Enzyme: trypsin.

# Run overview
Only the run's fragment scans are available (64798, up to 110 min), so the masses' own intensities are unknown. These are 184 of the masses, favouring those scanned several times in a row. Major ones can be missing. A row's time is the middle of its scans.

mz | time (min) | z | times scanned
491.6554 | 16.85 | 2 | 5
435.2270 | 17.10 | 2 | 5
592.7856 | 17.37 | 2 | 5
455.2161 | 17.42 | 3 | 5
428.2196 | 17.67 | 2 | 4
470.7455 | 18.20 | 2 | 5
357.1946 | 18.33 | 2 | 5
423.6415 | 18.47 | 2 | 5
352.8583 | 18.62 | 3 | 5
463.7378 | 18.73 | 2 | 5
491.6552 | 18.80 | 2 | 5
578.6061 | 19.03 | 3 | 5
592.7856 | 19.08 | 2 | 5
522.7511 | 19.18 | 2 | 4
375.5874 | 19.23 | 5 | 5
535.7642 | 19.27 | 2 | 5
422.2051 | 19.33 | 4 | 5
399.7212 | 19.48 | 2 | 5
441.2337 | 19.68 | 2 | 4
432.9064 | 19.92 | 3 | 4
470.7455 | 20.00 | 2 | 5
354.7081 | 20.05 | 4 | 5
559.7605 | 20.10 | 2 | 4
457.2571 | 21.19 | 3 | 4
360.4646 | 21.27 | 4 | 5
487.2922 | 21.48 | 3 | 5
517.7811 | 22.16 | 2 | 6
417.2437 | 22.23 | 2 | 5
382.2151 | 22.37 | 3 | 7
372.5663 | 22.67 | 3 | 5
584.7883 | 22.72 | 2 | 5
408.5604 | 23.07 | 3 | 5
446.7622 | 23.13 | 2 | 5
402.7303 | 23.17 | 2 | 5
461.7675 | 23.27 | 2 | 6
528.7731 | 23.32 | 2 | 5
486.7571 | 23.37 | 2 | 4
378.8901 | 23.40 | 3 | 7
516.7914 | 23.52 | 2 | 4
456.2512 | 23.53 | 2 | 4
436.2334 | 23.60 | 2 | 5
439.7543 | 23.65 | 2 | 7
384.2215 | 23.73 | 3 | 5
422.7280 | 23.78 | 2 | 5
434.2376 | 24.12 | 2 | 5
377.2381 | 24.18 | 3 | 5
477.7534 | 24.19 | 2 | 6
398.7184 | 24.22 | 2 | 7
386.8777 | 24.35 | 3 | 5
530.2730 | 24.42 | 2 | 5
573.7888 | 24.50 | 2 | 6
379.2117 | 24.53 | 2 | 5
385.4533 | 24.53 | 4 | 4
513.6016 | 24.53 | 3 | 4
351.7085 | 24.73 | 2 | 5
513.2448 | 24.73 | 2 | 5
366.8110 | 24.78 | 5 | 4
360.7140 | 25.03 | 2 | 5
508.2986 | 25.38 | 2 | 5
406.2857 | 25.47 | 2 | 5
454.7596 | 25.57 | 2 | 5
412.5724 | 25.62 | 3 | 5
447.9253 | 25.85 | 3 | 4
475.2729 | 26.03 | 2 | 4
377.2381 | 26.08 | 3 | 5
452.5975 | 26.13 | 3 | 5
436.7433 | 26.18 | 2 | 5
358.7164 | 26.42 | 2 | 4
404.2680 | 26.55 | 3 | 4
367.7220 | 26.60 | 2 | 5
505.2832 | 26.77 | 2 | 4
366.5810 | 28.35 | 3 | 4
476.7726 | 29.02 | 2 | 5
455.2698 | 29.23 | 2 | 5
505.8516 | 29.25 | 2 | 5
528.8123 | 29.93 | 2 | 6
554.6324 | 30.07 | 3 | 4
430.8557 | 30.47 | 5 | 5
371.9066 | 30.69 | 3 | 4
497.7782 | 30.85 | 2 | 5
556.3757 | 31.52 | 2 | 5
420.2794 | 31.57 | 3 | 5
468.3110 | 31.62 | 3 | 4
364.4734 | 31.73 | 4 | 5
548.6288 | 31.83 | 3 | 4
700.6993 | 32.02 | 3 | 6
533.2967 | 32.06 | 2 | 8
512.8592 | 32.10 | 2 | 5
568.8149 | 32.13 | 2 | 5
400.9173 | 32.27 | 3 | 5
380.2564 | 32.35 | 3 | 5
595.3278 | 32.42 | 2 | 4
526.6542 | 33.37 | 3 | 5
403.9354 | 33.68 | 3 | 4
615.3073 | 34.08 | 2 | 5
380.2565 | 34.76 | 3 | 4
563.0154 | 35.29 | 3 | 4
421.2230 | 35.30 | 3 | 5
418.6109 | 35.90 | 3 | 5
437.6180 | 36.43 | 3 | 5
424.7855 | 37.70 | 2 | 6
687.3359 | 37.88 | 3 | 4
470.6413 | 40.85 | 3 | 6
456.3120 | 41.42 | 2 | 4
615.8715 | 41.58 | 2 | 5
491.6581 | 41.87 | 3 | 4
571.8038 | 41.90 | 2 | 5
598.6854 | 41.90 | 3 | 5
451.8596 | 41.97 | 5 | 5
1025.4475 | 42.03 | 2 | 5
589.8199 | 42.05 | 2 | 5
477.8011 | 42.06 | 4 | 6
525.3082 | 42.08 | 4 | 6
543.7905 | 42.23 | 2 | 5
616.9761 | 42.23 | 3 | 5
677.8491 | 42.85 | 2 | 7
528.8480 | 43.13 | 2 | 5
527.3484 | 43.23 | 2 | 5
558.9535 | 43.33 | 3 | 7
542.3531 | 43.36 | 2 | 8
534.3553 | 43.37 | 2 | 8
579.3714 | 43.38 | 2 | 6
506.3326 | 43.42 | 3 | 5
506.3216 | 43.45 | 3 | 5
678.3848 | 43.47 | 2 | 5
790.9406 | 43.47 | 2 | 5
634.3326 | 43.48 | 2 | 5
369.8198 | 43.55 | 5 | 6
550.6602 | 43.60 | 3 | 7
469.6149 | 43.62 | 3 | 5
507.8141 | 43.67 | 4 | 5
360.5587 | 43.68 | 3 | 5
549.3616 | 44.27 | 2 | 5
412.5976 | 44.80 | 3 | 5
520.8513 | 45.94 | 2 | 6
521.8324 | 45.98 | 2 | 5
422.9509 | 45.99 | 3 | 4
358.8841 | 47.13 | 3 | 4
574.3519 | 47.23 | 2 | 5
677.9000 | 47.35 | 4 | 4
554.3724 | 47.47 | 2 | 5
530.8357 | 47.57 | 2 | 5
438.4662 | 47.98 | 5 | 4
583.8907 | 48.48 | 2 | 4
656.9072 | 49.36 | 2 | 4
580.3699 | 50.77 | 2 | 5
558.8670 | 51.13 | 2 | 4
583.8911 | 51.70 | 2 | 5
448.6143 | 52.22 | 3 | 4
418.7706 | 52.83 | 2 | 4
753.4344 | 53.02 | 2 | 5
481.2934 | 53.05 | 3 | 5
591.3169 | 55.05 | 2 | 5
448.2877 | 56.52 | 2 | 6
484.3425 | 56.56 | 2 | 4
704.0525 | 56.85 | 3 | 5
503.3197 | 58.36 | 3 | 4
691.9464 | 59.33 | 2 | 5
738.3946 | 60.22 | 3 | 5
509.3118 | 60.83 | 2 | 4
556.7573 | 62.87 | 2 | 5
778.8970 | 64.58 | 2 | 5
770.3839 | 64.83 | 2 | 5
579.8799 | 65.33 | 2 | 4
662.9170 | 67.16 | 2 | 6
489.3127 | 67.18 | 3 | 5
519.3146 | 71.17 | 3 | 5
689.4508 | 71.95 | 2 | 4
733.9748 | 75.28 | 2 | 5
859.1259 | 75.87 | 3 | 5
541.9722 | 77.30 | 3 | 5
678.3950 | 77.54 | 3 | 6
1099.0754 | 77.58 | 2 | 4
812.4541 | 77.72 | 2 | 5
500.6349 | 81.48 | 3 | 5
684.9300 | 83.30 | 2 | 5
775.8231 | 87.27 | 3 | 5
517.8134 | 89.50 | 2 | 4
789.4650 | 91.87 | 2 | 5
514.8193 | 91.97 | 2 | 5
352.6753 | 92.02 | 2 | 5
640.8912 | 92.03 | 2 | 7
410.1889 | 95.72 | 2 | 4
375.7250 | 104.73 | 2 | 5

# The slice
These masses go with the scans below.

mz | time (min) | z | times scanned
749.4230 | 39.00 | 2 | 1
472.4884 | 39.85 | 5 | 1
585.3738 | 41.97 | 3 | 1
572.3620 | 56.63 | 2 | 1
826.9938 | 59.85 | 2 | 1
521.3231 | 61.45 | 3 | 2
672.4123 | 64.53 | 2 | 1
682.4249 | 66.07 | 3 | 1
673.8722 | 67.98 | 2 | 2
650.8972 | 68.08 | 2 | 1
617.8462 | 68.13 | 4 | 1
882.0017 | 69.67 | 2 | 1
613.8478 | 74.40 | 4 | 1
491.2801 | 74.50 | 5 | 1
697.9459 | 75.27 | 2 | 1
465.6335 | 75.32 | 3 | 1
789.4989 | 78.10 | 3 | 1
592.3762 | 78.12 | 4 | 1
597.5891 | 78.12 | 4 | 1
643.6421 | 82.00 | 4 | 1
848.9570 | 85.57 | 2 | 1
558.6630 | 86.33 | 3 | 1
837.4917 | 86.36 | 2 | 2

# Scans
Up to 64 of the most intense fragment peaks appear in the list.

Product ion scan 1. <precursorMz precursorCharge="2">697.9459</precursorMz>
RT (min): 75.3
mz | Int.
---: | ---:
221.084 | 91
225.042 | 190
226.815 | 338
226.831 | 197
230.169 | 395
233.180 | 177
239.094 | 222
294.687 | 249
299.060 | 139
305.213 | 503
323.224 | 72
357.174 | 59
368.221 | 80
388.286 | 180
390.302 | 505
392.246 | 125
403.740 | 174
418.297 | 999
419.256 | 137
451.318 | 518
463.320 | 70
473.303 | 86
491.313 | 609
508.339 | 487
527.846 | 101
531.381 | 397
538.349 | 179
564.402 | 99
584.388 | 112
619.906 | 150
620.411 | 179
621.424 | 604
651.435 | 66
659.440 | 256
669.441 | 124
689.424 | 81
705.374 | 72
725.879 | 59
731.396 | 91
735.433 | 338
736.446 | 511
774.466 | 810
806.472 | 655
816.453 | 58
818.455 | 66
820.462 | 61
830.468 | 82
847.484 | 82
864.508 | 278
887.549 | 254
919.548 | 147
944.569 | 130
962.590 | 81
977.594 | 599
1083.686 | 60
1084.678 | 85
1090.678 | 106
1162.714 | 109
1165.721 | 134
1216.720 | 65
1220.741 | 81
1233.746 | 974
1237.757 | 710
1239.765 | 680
Peak annotations: 305.213: tag ion, 357.174: internal LQD, 390.302: a(1), 418.297: b(1), 451.318: y(1), 491.313: y(2)-17, 508.339: y(2), 531.381: b(2), 621.424: y(3), 659.440: b(3), 736.446: y(4), 774.466: b(4), 847.484: y(5)-17, 864.508: y(5), 887.549: b(5), 944.569: b(6), 977.594: y(6)
First choice: (tmtpro)-ILQDLGK(tmtpro) (0.99)

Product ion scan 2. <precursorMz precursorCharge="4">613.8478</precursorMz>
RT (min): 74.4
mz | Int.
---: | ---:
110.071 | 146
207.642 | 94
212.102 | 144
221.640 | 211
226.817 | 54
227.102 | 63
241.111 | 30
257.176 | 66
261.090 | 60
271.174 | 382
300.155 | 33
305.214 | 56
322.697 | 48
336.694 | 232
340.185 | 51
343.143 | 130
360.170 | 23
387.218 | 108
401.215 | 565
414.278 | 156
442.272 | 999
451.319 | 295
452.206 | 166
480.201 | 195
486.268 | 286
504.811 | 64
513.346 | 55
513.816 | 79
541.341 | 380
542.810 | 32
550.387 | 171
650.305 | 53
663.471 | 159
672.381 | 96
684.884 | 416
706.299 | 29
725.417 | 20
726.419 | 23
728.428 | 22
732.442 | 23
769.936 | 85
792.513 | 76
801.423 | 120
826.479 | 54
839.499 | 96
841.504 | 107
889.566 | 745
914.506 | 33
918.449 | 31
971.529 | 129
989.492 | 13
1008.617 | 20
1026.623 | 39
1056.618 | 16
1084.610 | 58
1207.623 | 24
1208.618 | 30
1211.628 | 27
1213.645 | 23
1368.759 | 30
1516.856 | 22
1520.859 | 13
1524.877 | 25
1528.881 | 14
Peak annotations: 110.071: immonium H, 212.102: internal PN, 221.640: b(1)^2, 227.102: internal PE, 261.090: internal ME, 271.174: b(2)^2, 300.155: internal ELG, 305.214: tag ion, 336.694: b(3)^2, 340.185: internal PEL, 343.143: internal PNM, 401.215: b(4)^2, 414.278: a(1), 442.272: b(1), 451.319: y(1), 480.201: internal PNMH, 486.268: b(6)^2, 504.811: y(6)-18^2, 513.346: a(2), 513.816: y(6)^2, 541.341: b(2), 542.810: b(7)^2, 550.387: y(2), 663.471: y(3), 672.381: b(3), 684.884: y(9)^2, 706.299: internal PNMHPE, 769.936: y(11)^2, 792.513: y(4), 801.423: b(4), 826.479: y(12)^2, 889.566: y(5), 914.506: b(5), 971.529: b(6), 1008.617: y(6)-18, 1026.623: y(6), 1056.618: a(7), 1084.610: b(7), 1368.759: y(9), 1520.859: y(11)-18
First choice: (tmtpro)-HVMELGIPNMHPELVK(tmtpro) (0.99)

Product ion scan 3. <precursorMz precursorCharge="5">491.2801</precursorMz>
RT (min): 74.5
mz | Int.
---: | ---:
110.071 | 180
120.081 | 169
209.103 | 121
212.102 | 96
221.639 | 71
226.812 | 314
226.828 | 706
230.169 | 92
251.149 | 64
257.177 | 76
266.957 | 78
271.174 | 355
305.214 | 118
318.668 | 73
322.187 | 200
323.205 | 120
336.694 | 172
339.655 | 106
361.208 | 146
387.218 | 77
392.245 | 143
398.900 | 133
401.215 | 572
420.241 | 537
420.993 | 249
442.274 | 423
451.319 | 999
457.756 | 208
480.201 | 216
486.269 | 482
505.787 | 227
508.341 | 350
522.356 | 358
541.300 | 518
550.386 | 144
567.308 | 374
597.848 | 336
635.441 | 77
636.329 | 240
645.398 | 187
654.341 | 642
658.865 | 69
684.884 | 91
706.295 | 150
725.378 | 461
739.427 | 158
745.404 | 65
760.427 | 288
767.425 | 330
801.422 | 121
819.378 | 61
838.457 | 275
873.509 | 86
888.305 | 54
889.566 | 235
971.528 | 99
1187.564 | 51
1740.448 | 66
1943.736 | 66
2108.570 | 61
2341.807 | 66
Same neutral mass as scan 2, in a different charge state and at about the same time. The peaks in common include scan 2's b(4), b(4)^2, b(6), b(6)^2, y(1), y(2), y(5) and y(9)^2.
Peak annotations: 110.071: immonium H, 221.639: b(1)^2, 271.174: b(2)^2, 305.214: tag ion, 336.694: b(3)^2, 401.215: b(4)^2, 442.274: b(1), 451.319: y(1), 457.756: b(5)^2, 480.201: internal PNMH, 486.269: b(6)^2, 550.386: y(2), 684.884: y(9)^2, 706.295: internal PNMHPE, 801.422: b(4), 889.566: y(5), 971.528: b(6)
First choice: (tmtpro)-HVMELGIPNMHPELVK(tmtpro) (0.99)

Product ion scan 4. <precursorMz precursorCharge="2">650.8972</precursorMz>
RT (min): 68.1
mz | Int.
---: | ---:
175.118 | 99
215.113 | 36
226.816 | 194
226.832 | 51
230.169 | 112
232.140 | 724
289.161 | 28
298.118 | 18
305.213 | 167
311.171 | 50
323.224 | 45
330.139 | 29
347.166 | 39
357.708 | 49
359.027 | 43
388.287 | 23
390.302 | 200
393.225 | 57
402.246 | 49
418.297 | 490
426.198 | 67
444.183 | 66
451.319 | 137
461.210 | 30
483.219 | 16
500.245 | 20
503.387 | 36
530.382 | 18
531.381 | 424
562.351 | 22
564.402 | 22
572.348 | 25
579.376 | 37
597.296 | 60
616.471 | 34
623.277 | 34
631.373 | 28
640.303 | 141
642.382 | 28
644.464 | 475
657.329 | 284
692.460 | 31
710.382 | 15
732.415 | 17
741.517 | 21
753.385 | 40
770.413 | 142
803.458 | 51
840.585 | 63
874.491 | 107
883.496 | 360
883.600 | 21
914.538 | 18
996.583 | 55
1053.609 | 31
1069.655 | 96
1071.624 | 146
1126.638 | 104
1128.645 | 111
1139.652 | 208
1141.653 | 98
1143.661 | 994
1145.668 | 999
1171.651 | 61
Peak annotations: 175.118: y(1), 215.113: y(2)-17, 232.140: y(2), 305.213: tag ion, 311.171: internal PVN, 330.139: y(3)-17, 347.166: y(3), 390.302: a(1), 418.297: b(1), 426.198: internal PVND, 444.183: y(4)-17, 461.210: y(4), 483.219: internal PVNDG, 503.387: a(2), 531.381: b(2), 616.471: a(3), 640.303: y(6)-17, 642.382: prec-17^2, 644.464: b(3), 657.329: y(6), 741.517: b(4), 753.385: y(7)-17, 770.413: y(7), 840.585: b(5), 883.496: y(8), 1069.655: b(7)
First choice: (tmtpro)-IILPVNDGR (0.99)

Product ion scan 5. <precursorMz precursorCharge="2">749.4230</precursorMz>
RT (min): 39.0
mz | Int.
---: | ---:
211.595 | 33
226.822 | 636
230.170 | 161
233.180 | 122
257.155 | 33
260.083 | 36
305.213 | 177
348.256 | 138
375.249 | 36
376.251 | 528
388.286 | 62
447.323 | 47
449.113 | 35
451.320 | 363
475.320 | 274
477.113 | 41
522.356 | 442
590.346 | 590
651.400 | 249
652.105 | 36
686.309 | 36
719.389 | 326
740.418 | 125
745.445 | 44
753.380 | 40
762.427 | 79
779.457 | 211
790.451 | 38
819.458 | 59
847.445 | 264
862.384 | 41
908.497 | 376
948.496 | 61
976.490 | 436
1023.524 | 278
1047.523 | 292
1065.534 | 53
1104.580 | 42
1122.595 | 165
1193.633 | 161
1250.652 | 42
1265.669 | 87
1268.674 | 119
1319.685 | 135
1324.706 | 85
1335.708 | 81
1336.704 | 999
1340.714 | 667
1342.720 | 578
Peak annotations: 305.213: tag ion, 348.256: a(1), 376.251: b(1), 447.323: a(2), 451.320: y(1), 475.320: b(2), 522.356: y(2), 590.346: b(3), 651.400: y(3), 719.389: b(4), 740.418: prec-18^2, 762.427: y(4)-17, 779.457: y(4), 819.458: a(5), 847.445: b(5), 908.497: y(5), 948.496: a(6), 976.490: b(6), 1023.524: y(6), 1047.523: b(7), 1104.580: y(7)-18, 1122.595: y(7)
First choice: (tmtpro)-AVDEQEAK(tmtpro) (0.99)

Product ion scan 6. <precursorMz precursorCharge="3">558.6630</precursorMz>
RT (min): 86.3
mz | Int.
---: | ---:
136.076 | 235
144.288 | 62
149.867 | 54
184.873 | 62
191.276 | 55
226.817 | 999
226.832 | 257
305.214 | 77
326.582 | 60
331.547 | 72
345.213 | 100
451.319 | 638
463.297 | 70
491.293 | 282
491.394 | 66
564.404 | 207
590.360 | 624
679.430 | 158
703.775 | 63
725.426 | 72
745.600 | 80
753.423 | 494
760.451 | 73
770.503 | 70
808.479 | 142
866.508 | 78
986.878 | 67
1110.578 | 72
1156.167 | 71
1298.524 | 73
Peak annotations: 136.076: immonium Y, 305.214: tag ion, 451.319: y(1), 463.297: a(1), 491.293: b(1), 564.404: y(2), 590.360: b(2), 679.430: y(3), 725.426: a(3), 753.423: b(3), 808.479: y(4), 866.508: b(4), 1110.578: b(6)
First choice: (tmtpro)-WVYLEDLK(tmtpro) (0.99)

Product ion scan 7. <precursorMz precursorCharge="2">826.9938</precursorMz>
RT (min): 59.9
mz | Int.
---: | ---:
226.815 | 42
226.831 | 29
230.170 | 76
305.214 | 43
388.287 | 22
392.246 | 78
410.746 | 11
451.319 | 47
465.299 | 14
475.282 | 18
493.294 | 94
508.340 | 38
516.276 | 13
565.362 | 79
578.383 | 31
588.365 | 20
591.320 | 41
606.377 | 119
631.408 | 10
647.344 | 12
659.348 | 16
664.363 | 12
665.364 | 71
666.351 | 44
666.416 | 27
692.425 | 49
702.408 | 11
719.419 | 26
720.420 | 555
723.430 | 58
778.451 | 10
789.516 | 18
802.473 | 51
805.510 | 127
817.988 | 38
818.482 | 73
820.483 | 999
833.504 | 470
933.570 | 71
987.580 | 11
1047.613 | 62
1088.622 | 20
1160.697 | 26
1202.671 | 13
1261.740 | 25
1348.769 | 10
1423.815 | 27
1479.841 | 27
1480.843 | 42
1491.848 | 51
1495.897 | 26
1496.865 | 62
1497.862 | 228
Peak annotations: 305.214: tag ion, 392.246: b(1), 410.746: y(6)^2, 451.319: y(1), 465.299: a(2), 475.282: b(2)-18, 493.294: b(2), 508.340: y(2), 565.362: y(3), 578.383: a(3), 588.365: b(3)-18, 606.377: b(3), 666.416: y(4), 692.425: a(4), 702.408: b(4)-18, 720.420: b(4), 723.430: y(5), 802.473: y(6)-18, 805.510: a(5), 817.988: prec-18^2, 818.482: prec-17^2, 820.483: y(6), 833.504: b(5), 933.570: y(7), 987.580: b(7), 1047.613: y(8), 1088.622: b(8), 1160.697: y(9), 1202.671: b(10), 1261.740: y(10)
First choice: (tmtpro)-STLNIPGTGGK(tmtpro) (0.99)

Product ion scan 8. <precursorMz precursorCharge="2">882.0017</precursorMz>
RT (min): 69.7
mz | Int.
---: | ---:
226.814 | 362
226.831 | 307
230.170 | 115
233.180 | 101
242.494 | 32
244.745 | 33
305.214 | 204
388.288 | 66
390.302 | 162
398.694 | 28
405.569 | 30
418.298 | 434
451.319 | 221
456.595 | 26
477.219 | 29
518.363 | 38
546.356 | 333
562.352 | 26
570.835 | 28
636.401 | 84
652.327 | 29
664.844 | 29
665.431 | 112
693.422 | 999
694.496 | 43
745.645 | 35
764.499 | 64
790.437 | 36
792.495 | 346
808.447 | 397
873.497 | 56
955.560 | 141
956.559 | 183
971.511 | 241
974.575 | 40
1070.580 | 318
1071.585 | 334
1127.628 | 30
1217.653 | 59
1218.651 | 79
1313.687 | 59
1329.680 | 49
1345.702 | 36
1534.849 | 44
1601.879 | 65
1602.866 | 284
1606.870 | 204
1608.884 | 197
Peak annotations: 305.214: tag ion, 390.302: a(1), 418.298: b(1), 451.319: y(1), 518.363: a(2), 546.356: b(2), 562.352: y(2)-17, 636.401: y(3), 664.844: y(9)-17^2, 665.431: a(3), 693.422: b(3), 764.499: a(4), 792.495: b(4), 808.447: y(5), 873.497: prec-17^2, 955.560: b(5), 971.511: y(6), 1070.580: b(6), 1071.585: b(6) 13C, 1217.653: y(8), 1218.651: y(8) 13C, 1345.702: y(9)
First choice: (tmtpro)-LQFVYN(deam)GGQK(tmtpro) (0.95)

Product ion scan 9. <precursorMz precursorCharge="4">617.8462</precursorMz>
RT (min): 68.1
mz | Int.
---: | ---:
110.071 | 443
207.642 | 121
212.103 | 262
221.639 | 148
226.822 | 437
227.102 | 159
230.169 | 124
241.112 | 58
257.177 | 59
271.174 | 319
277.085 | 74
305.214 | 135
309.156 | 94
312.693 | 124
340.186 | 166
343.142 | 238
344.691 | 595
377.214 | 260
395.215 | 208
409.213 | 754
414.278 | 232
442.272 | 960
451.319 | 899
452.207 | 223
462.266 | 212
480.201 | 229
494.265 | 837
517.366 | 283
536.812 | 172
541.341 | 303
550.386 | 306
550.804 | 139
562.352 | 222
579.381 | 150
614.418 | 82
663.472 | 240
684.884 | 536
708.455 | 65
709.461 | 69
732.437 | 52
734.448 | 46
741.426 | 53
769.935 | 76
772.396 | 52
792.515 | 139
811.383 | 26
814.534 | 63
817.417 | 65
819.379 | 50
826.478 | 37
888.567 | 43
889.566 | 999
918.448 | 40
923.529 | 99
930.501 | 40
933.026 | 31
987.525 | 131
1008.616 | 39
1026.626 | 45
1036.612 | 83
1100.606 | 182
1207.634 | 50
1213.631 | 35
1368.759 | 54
Against scan 3, the neutral mass is about 15.99 Da heavier. The peaks in common include that scan's b(1), b(1)^2, b(2)^2, y(1), y(2), y(5) and y(9)^2. Shifted by that mass, divided by the ion's charge: scan 3's b(3)^2 to 344.691, b(4) to 817.417, b(4)^2 to 409.213, b(6) to 987.525, b(6)^2 to 494.265.
Peak annotations: 110.071: immonium H, 212.103: internal PN, 221.639: b(1)^2, 227.102: internal PE, 271.174: b(2)^2, 277.085: internal M(ox)E, 305.214: tag ion, 340.186: internal PEL, 343.142: internal PNM, 344.691: b(3)^2, 409.213: b(4)^2, 414.278: a(1), 442.272: b(1), 451.319: y(1), 480.201: internal PNMH, 494.265: b(6)^2, 541.341: b(2), 550.386: y(2), 550.804: b(7)^2, 663.472: y(3), 684.884: y(9)^2, 741.426: y(10)^2, 769.935: y(11)^2, 792.515: y(4), 817.417: b(4), 826.478: y(12)^2, 889.566: y(5), 923.529: b(6)-64, 930.501: b(5), 987.525: b(6), 1008.616: y(6)-18, 1026.626: y(6), 1036.612: b(7)-64, 1100.606: b(7), 1368.759: y(9)
First choice: (tmtpro)-HVM(ox)ELGIPNMHPELVK(tmtpro) (0.99)

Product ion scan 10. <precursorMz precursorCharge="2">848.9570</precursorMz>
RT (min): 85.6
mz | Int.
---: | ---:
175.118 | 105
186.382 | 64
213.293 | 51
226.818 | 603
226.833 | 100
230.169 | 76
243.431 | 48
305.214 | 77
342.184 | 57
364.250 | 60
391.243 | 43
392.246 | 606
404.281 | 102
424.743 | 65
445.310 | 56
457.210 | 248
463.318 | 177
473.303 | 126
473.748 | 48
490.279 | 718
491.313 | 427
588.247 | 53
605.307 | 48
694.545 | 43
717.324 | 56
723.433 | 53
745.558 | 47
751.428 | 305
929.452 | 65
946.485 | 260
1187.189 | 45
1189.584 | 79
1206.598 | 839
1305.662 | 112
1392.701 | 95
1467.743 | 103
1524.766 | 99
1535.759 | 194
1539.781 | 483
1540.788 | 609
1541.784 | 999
Peak annotations: 175.118: y(1), 305.214: tag ion, 342.184: internal PML, 364.250: a(1), 392.246: b(1), 457.210: internal PMLD, 463.318: a(2), 473.303: b(2)-18, 473.748: y(8)^2, 490.279: y(4), 491.313: b(2), 588.247: internal PMLDM, 605.307: y(5), 717.324: internal PYPMLD, 723.433: a(4), 751.428: b(4), 929.452: y(8)-17, 946.485: y(8), 1206.598: y(10), 1305.662: y(11)
First choice: (tmtpro)-SVPYPMLDMIAR (0.99)

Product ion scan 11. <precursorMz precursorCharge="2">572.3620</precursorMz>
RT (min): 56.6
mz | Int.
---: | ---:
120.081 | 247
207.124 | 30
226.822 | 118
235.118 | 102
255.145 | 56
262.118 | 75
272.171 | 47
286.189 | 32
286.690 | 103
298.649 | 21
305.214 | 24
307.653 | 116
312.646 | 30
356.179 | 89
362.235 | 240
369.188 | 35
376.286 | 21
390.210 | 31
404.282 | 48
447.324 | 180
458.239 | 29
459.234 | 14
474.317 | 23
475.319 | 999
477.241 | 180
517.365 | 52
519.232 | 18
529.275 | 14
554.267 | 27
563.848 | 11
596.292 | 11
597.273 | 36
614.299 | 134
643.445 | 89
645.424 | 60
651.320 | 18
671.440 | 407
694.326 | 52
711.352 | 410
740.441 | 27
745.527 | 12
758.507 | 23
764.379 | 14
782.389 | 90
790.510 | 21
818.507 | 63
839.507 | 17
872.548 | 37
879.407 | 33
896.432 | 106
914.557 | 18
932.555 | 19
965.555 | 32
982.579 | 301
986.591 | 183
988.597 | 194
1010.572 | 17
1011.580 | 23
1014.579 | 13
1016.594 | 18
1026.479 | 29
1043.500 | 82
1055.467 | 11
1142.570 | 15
Peak annotations: 255.145: y(2)-17, 272.171: y(2), 305.214: tag ion, 369.188: y(3)-17, 376.286: a(1), 404.282: b(1), 517.365: b(2), 563.848: prec-17^2, 645.424: b(3), 740.441: y(6), 758.507: b(4), 872.548: b(5)
First choice: (tmtpro)-VIQLNPR (0.90)
Probably co-isolated: (tmtpro)-GIPVFNAPHSNTR/3 at m/z 571.98, with 390.210: y(3), 475.319: b(2), 477.241: y(4), 614.299: y(5), 671.440: b(4), 711.352: y(6), 782.389: y(7), 818.507: b(5), 896.432: y(8), 932.555: b(6), 1043.500: y(9), 1142.570: y(10)

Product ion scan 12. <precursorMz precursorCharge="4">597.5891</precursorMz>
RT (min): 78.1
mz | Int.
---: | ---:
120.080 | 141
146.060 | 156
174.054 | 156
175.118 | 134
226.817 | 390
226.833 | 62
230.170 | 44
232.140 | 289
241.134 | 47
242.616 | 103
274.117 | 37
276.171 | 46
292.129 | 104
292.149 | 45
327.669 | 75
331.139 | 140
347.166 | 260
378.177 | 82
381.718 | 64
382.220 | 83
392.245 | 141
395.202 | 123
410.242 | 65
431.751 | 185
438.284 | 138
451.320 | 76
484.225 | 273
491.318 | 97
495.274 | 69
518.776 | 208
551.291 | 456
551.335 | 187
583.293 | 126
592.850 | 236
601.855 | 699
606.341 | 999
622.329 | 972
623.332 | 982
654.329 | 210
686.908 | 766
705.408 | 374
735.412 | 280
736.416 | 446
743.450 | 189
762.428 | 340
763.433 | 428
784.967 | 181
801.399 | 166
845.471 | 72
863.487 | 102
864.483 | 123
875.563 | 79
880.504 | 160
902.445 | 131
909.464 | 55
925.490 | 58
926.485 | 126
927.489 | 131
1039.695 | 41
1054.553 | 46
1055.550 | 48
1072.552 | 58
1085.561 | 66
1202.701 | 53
Peak annotations: 120.080: immonium F, 175.118: y(1), 232.140: y(2), 242.616: y(4)^2, 292.149: y(5)^2, 327.669: y(6)^2, 347.166: y(3), 438.284: b(5)^2, 484.225: y(4), 551.335: b(7)^2, 583.293: y(5), 592.850: b(8)-18^2, 601.855: b(8)^2, 654.329: y(6), 686.908: b(10)^2, 743.450: b(11)^2, 784.967: b(12)-18^2, 801.399: y(7), 875.563: b(5), 902.445: y(8), 1072.552: y(10), 1202.701: b(8)
First choice: (tmtpro)-RSTILPETIGLTFAVHN(deam)GR (0.98)

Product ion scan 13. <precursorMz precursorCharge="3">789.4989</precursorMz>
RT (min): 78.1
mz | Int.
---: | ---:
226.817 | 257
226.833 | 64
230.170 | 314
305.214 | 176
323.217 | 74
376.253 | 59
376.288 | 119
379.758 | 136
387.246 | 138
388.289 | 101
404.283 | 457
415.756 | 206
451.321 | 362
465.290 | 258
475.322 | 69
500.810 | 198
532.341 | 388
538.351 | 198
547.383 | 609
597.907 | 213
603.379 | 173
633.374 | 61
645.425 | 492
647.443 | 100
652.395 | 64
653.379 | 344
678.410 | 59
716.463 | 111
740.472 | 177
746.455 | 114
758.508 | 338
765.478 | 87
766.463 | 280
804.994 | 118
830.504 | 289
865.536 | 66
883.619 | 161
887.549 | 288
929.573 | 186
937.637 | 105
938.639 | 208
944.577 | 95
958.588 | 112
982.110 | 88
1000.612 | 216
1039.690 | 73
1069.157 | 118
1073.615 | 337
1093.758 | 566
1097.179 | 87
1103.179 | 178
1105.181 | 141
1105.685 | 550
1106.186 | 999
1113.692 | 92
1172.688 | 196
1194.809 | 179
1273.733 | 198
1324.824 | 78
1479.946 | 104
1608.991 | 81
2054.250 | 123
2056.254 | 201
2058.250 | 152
Peak annotations: 305.214: tag ion, 376.288: a(1), 404.283: b(1), 451.321: y(1), 532.341: b(2), 547.383: y(4)^2, 597.907: y(5)^2, 645.425: b(3), 647.443: y(6)^2, 740.472: y(8)^2, 758.508: b(4), 804.994: y(9)^2, 883.619: y(2), 887.549: b(5), 944.577: b(6), 958.588: b(12)^2, 982.110: y(12)^2, 1073.615: b(7), 1093.758: y(4), 1172.688: b(8), 1194.809: y(5), 1273.733: b(9), 1479.946: y(8), 1608.991: y(9)
First choice: (tmtpro)-VQLLEGEVTPLK(tmtpro)K(tmtpro) (0.99)

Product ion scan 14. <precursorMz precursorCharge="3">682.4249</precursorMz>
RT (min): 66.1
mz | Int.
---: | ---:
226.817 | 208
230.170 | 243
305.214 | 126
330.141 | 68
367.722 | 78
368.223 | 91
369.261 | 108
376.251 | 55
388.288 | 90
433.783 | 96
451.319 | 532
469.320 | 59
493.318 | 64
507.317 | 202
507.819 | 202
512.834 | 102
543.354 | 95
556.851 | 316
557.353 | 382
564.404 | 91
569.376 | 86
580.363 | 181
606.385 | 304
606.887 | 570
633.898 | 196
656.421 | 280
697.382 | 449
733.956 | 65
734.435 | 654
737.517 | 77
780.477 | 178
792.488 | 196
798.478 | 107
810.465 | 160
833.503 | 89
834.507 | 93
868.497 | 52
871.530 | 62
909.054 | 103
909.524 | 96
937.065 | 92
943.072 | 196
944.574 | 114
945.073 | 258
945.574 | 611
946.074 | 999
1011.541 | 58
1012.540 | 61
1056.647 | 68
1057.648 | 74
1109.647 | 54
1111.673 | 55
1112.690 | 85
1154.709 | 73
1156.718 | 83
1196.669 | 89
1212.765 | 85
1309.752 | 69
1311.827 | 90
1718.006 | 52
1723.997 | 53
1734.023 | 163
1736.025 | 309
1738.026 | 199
Peak annotations: 305.214: tag ion, 367.722: y(4)^2, 368.223: y(4)^2 13C, 369.261: b(1)^2, 433.783: b(2)^2, 451.319: y(1), 507.317: b(3)^2, 507.819: b(3)^2 13C, 556.851: b(4)^2, 557.353: b(4)^2 13C, 580.363: y(2), 606.385: b(5)^2, 606.887: b(5)^2 13C, 734.435: y(4), 737.517: b(1), 833.503: y(5), 834.507: y(5) 13C, 1112.690: b(4)
First choice: (tmtpro)-K(tmtpro)EFVVVPGEK(tmtpro) via the M+1 peak (0.99)

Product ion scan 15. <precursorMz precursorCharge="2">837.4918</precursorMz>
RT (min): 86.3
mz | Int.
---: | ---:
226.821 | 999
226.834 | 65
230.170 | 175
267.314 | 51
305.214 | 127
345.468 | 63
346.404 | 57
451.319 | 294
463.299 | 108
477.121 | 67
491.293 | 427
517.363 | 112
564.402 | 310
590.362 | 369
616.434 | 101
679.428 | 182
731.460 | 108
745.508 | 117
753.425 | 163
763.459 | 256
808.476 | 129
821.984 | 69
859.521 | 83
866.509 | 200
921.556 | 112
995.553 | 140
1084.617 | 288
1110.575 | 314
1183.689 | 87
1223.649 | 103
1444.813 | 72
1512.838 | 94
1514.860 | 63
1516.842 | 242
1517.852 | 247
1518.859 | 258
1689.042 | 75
The same neutral mass as scan 6, in a different charge state and at about the same time. Recurring here: that scan's b(2), b(3), b(4), b(6), y(1), y(2), y(3) and y(4).
Peak annotations: 305.214: tag ion, 451.319: y(1), 463.299: a(1), 491.293: b(1), 564.402: y(2), 590.362: b(2), 679.428: y(3), 753.425: b(3), 808.476: y(4), 866.509: b(4), 921.556: y(5), 995.553: b(5), 1084.617: y(6), 1110.575: b(6), 1183.689: y(7), 1223.649: b(7)
First choice: (tmtpro)-WVYLEDLK(tmtpro) (0.99)
Probably co-isolated: (tmtpro)-VIVDQINMVDGFLPASGK(tmtpro)/3 at m/z 837.81, with 517.363: b(2), 616.434: b(3), 731.460: b(4), 763.459: y(5), 859.521: b(5)

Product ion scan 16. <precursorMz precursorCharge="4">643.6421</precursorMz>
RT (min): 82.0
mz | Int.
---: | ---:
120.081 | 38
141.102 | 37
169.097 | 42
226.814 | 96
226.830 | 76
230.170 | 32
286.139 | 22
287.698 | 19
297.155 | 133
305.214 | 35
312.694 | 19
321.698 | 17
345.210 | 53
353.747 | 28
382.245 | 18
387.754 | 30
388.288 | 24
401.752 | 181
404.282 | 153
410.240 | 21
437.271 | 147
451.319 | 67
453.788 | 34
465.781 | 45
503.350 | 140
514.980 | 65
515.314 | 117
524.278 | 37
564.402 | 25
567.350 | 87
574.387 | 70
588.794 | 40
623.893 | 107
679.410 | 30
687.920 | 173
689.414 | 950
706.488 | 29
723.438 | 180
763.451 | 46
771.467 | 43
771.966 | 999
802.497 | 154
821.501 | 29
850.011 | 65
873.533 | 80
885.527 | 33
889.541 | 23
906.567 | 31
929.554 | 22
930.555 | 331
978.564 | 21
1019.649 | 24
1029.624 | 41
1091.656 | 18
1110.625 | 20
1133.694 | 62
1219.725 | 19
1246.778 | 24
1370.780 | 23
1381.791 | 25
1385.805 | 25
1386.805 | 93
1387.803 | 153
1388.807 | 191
Peak annotations: 141.102: internal PA-28, 169.097: internal PA, 286.139: internal VAD, 297.155: internal PAQ, 305.214: tag ion, 353.747: y(3)^2, 404.282: b(1), 410.240: internal PAQI, 451.319: y(1), 453.788: y(5)^2, 503.350: b(2), 514.980: y(11)^3, 515.314: y(11)^3 13C, 524.278: internal PAQIN, 567.350: y(7)^2, 574.387: b(3), 623.893: y(8)^2, 679.410: y(9)-17^2, 687.920: y(9)^2, 689.414: b(4), 706.488: y(3), 723.438: y(10)^2, 763.451: y(11)-17^2, 771.966: y(11)^2, 802.497: b(5), 821.501: y(12)^2, 850.011: y(13)^2, 873.533: b(6), 885.527: y(14)^2, 889.541: y(5)-17, 906.567: y(5), 930.555: b(7), 1019.649: y(6), 1029.624: b(8), 1133.694: y(7), 1246.778: y(8)
First choice: (tmtpro)-VVADIAGVPAQINIAEVRK(tmtpro) (0.99)

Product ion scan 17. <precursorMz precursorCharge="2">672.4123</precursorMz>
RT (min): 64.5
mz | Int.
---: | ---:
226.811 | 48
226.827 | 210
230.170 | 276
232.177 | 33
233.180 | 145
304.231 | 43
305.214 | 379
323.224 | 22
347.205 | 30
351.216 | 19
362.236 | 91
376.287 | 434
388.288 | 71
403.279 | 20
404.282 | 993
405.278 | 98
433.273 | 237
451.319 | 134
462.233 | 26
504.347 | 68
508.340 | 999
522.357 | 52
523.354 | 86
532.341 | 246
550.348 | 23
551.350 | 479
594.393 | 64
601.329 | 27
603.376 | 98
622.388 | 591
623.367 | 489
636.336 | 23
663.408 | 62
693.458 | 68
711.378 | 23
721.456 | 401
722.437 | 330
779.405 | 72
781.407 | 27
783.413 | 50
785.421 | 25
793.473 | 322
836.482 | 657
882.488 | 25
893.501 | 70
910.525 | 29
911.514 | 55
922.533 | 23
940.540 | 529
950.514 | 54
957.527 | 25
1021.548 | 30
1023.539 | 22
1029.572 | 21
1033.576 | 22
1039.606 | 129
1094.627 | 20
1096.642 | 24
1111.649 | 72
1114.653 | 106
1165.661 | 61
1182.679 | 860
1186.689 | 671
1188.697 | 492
Peak annotations: 305.214: tag ion, 376.287: a(1), 404.282: b(1), 451.319: y(1), 508.340: y(2), 523.354: a(2), 551.350: b(2), 594.393: a(3), 622.388: b(3), 623.367: y(3), 663.408: prec-18^2, 693.458: a(4), 721.456: b(4), 722.437: y(4), 793.473: y(5), 836.482: b(5), 893.501: b(6), 922.533: y(6)-18, 940.540: y(6)
First choice: (tmtpro)-VFAVDGK(tmtpro) (0.99)

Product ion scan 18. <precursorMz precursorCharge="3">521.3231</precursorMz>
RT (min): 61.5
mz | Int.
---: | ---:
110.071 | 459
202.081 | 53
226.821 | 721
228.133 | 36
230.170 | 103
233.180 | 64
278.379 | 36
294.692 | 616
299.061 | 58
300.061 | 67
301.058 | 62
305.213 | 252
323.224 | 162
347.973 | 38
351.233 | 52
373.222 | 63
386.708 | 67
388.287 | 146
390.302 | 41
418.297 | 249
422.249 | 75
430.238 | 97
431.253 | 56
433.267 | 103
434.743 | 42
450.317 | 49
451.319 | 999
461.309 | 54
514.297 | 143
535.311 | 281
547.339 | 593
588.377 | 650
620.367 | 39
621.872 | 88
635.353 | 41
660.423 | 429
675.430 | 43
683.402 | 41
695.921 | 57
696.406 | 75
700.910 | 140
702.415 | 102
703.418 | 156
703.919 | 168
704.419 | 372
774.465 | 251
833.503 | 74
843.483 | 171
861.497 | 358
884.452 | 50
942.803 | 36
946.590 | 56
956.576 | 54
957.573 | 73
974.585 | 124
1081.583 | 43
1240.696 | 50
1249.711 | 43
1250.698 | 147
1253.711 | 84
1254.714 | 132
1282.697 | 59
Peak annotations: 110.071: immonium H, 202.081: internal NS, 228.133: internal LN, 294.692: y(2)^2, 305.213: tag ion, 351.233: y(3)^2, 390.302: a(1), 418.297: b(1), 451.319: y(1), 547.339: b(2), 588.377: y(2), 660.423: b(3), 774.465: b(4), 833.503: a(5), 843.483: b(5)-18, 861.497: b(5), 946.590: a(6), 956.576: b(6)-18, 974.585: b(6)
First choice: (tmtpro)-LELNSLHK(tmtpro) (0.99)

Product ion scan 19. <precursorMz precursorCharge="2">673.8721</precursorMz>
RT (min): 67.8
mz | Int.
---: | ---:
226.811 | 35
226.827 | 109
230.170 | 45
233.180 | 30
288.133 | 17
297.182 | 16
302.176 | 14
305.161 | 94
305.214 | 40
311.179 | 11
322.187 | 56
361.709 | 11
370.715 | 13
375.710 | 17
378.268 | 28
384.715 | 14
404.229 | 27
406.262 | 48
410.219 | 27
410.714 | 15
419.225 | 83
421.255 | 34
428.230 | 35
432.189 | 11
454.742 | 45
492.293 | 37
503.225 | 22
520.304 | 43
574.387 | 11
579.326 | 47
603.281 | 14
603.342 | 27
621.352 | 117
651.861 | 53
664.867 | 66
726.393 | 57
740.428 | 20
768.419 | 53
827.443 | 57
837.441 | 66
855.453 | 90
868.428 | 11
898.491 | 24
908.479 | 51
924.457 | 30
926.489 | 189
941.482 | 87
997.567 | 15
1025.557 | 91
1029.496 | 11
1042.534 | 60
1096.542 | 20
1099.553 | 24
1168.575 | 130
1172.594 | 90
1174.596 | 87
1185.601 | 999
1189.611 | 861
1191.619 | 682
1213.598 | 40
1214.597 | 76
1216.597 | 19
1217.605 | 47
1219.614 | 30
Peak annotations: 305.161: y(2)-17, 305.214: tag ion, 322.187: y(2), 378.268: a(1), 404.229: y(3)-17, 406.262: b(1), 421.255: y(3), 492.293: y(4), 520.304: b(2), 579.326: y(5), 603.342: b(3)-18, 621.352: b(3), 664.867: prec-18^2, 726.393: y(6), 740.428: a(4), 768.419: b(4), 827.443: y(7), 837.441: b(5)-18, 855.453: b(5), 898.491: a(6), 908.479: b(6)-18, 924.457: y(8)-17, 926.489: b(6), 941.482: y(8), 997.567: a(7), 1025.557: b(7)
First choice: (tmtpro)-TNTFSAVFR (0.99)

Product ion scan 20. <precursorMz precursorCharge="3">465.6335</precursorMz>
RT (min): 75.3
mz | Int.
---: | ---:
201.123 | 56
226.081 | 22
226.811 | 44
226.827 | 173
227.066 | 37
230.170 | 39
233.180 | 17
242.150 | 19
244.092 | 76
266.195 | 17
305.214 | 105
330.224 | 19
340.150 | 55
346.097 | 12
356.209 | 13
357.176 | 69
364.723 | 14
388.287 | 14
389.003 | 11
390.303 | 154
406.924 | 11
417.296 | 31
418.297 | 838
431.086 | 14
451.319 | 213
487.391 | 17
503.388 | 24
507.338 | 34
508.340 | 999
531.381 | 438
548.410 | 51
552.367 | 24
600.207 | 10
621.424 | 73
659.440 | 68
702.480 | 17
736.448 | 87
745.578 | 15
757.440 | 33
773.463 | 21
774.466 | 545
Same neutral mass as scan 1, at another charge and at about the same time. Recurring here: scan 1's b(1), b(2), b(3), b(4), y(1), y(2), y(3) and y(4).
Peak annotations: 242.150: internal LQ, 244.092: internal QD, 305.214: tag ion, 357.176: internal LQD, 390.303: a(1), 418.297: b(1), 451.319: y(1), 503.388: a(2), 508.340: y(2), 531.381: b(2), 621.424: y(3), 659.440: b(3), 736.448: y(4), 757.440: b(4)-17, 774.466: b(4)
First choice: (tmtpro)-ILQDLGK(tmtpro) (0.99)

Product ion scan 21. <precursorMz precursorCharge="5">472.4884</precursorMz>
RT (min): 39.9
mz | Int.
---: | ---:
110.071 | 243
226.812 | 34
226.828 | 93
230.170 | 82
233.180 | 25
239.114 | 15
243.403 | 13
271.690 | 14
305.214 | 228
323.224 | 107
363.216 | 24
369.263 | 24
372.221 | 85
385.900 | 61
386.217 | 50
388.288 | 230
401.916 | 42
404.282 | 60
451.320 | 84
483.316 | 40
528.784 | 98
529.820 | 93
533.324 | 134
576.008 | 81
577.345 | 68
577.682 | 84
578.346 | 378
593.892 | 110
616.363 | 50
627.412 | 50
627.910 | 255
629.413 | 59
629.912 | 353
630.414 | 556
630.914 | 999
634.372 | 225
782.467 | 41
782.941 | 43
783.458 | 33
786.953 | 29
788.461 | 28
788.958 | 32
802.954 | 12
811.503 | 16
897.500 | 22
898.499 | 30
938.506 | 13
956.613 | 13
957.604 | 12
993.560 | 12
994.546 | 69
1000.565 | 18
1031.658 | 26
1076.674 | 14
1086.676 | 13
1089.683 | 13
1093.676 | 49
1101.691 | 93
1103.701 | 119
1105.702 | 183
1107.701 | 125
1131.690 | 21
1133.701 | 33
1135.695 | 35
Peak annotations: -
First choice: unidentified

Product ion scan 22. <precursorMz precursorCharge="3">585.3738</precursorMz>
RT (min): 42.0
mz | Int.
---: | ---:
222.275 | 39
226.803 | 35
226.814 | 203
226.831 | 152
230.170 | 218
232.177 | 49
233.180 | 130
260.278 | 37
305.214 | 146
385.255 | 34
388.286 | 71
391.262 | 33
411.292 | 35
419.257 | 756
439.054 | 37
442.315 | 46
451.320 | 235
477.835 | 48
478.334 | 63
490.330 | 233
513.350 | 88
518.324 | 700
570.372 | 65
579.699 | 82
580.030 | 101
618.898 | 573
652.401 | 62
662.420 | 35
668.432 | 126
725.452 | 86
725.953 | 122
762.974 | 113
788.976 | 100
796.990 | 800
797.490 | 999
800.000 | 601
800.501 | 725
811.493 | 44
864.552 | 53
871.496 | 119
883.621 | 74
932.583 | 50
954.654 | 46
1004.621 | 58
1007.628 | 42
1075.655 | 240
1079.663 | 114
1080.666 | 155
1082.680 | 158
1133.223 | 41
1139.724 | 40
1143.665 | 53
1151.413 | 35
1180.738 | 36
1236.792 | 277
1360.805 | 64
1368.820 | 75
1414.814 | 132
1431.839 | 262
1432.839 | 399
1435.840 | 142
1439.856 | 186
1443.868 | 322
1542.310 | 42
Peak annotations: 305.214: tag ion, 391.262: a(1), 419.257: b(1), 442.315: y(2)^2, 451.320: y(1), 477.835: y(3)^2, 490.330: a(2), 513.350: y(4)^2, 518.324: b(2), 570.372: y(5)^2, 579.699: prec-17^3, 580.030: prec-17^3 13C, 618.898: y(6)^2, 652.401: b(7)^2, 668.432: y(7)^2, 871.496: b(6), 883.621: y(2), 954.654: y(3), 1236.792: y(6)
First choice: (tmtpro)-NVPNAAK(tmtpro)K(tmtpro) (0.99)

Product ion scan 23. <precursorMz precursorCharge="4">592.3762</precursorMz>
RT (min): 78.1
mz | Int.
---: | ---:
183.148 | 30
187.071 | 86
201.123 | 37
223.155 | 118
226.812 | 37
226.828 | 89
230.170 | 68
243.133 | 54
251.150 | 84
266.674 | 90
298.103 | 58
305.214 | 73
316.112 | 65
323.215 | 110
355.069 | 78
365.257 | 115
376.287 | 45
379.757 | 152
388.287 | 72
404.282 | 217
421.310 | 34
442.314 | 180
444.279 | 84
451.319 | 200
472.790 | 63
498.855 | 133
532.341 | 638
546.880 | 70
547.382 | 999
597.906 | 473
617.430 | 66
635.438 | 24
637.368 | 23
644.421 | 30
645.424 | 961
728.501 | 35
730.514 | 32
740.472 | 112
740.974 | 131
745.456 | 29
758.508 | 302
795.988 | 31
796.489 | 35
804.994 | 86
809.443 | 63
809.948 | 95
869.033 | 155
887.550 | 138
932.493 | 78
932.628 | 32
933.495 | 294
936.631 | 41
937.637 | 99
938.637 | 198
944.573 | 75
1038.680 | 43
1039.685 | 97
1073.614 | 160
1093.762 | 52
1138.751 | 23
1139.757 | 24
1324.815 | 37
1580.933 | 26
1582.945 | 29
Same neutral mass as scan 13, at another charge and at about the same time. Shared peaks include scan 13's b(6), b(7), y(1), y(4), y(4)^2, y(5)^2, y(8)^2 and y(9)^2.
Peak annotations: 187.071: internal EG, 201.123: internal VT, 243.133: internal LE, 298.103: internal EGE-18, 305.214: tag ion, 316.112: internal EGE, 365.257: y(4)^3, 376.287: a(1), 404.282: b(1), 442.314: y(2)^2, 451.319: y(1), 498.855: y(3)^2, 532.341: b(2), 547.382: y(4)^2, 597.906: y(5)^2, 617.430: a(3), 645.424: b(3), 730.514: a(4), 740.472: y(8)^2, 740.974: y(8)^2 13C, 758.508: b(4), 795.988: y(9)-18^2, 796.489: y(9)-18^2 13C, 804.994: y(9)^2, 887.550: b(5), 944.573: b(6), 1073.614: b(7), 1093.762: y(4)
First choice: (tmtpro)-VQLLEGEVTPLK(tmtpro)K(tmtpro) (0.99)

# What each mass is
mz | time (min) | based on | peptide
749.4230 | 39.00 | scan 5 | (tmtpro)-AVDEQEAK(tmtpro)
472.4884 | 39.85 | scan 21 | unknown
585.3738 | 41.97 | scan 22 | (tmtpro)-NVPNAAK(tmtpro)K(tmtpro)
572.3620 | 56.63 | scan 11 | (tmtpro)-VIQLNPR
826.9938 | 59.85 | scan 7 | (tmtpro)-STLNIPGTGGK(tmtpro)
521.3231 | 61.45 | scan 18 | (tmtpro)-LELNSLHK(tmtpro)
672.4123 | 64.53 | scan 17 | (tmtpro)-VFAVDGK(tmtpro)
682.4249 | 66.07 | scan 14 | (tmtpro)-K(tmtpro)EFVVVPGEK(tmtpro) via the M+1 peak
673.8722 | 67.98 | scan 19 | (tmtpro)-TNTFSAVFR
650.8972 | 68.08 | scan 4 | (tmtpro)-IILPVNDGR
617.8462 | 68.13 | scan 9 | (tmtpro)-HVM(ox)ELGIPNMHPELVK(tmtpro)
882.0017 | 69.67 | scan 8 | (tmtpro)-LQFVYN(deam)GGQK(tmtpro)
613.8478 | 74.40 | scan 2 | (tmtpro)-HVMELGIPNMHPELVK(tmtpro)
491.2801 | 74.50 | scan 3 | (tmtpro)-HVMELGIPNMHPELVK(tmtpro)
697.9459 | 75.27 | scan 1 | (tmtpro)-ILQDLGK(tmtpro)
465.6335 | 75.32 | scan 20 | (tmtpro)-ILQDLGK(tmtpro)
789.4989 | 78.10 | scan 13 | (tmtpro)-VQLLEGEVTPLK(tmtpro)K(tmtpro)
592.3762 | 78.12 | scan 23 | (tmtpro)-VQLLEGEVTPLK(tmtpro)K(tmtpro)
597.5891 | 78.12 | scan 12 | (tmtpro)-RSTILPETIGLTFAVHN(deam)GR
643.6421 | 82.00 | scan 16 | (tmtpro)-VVADIAGVPAQINIAEVRK(tmtpro)
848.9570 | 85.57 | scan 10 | (tmtpro)-SVPYPMLDMIAR
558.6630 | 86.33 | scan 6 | (tmtpro)-WVYLEDLK(tmtpro)
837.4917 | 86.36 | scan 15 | (tmtpro)-WVYLEDLK(tmtpro)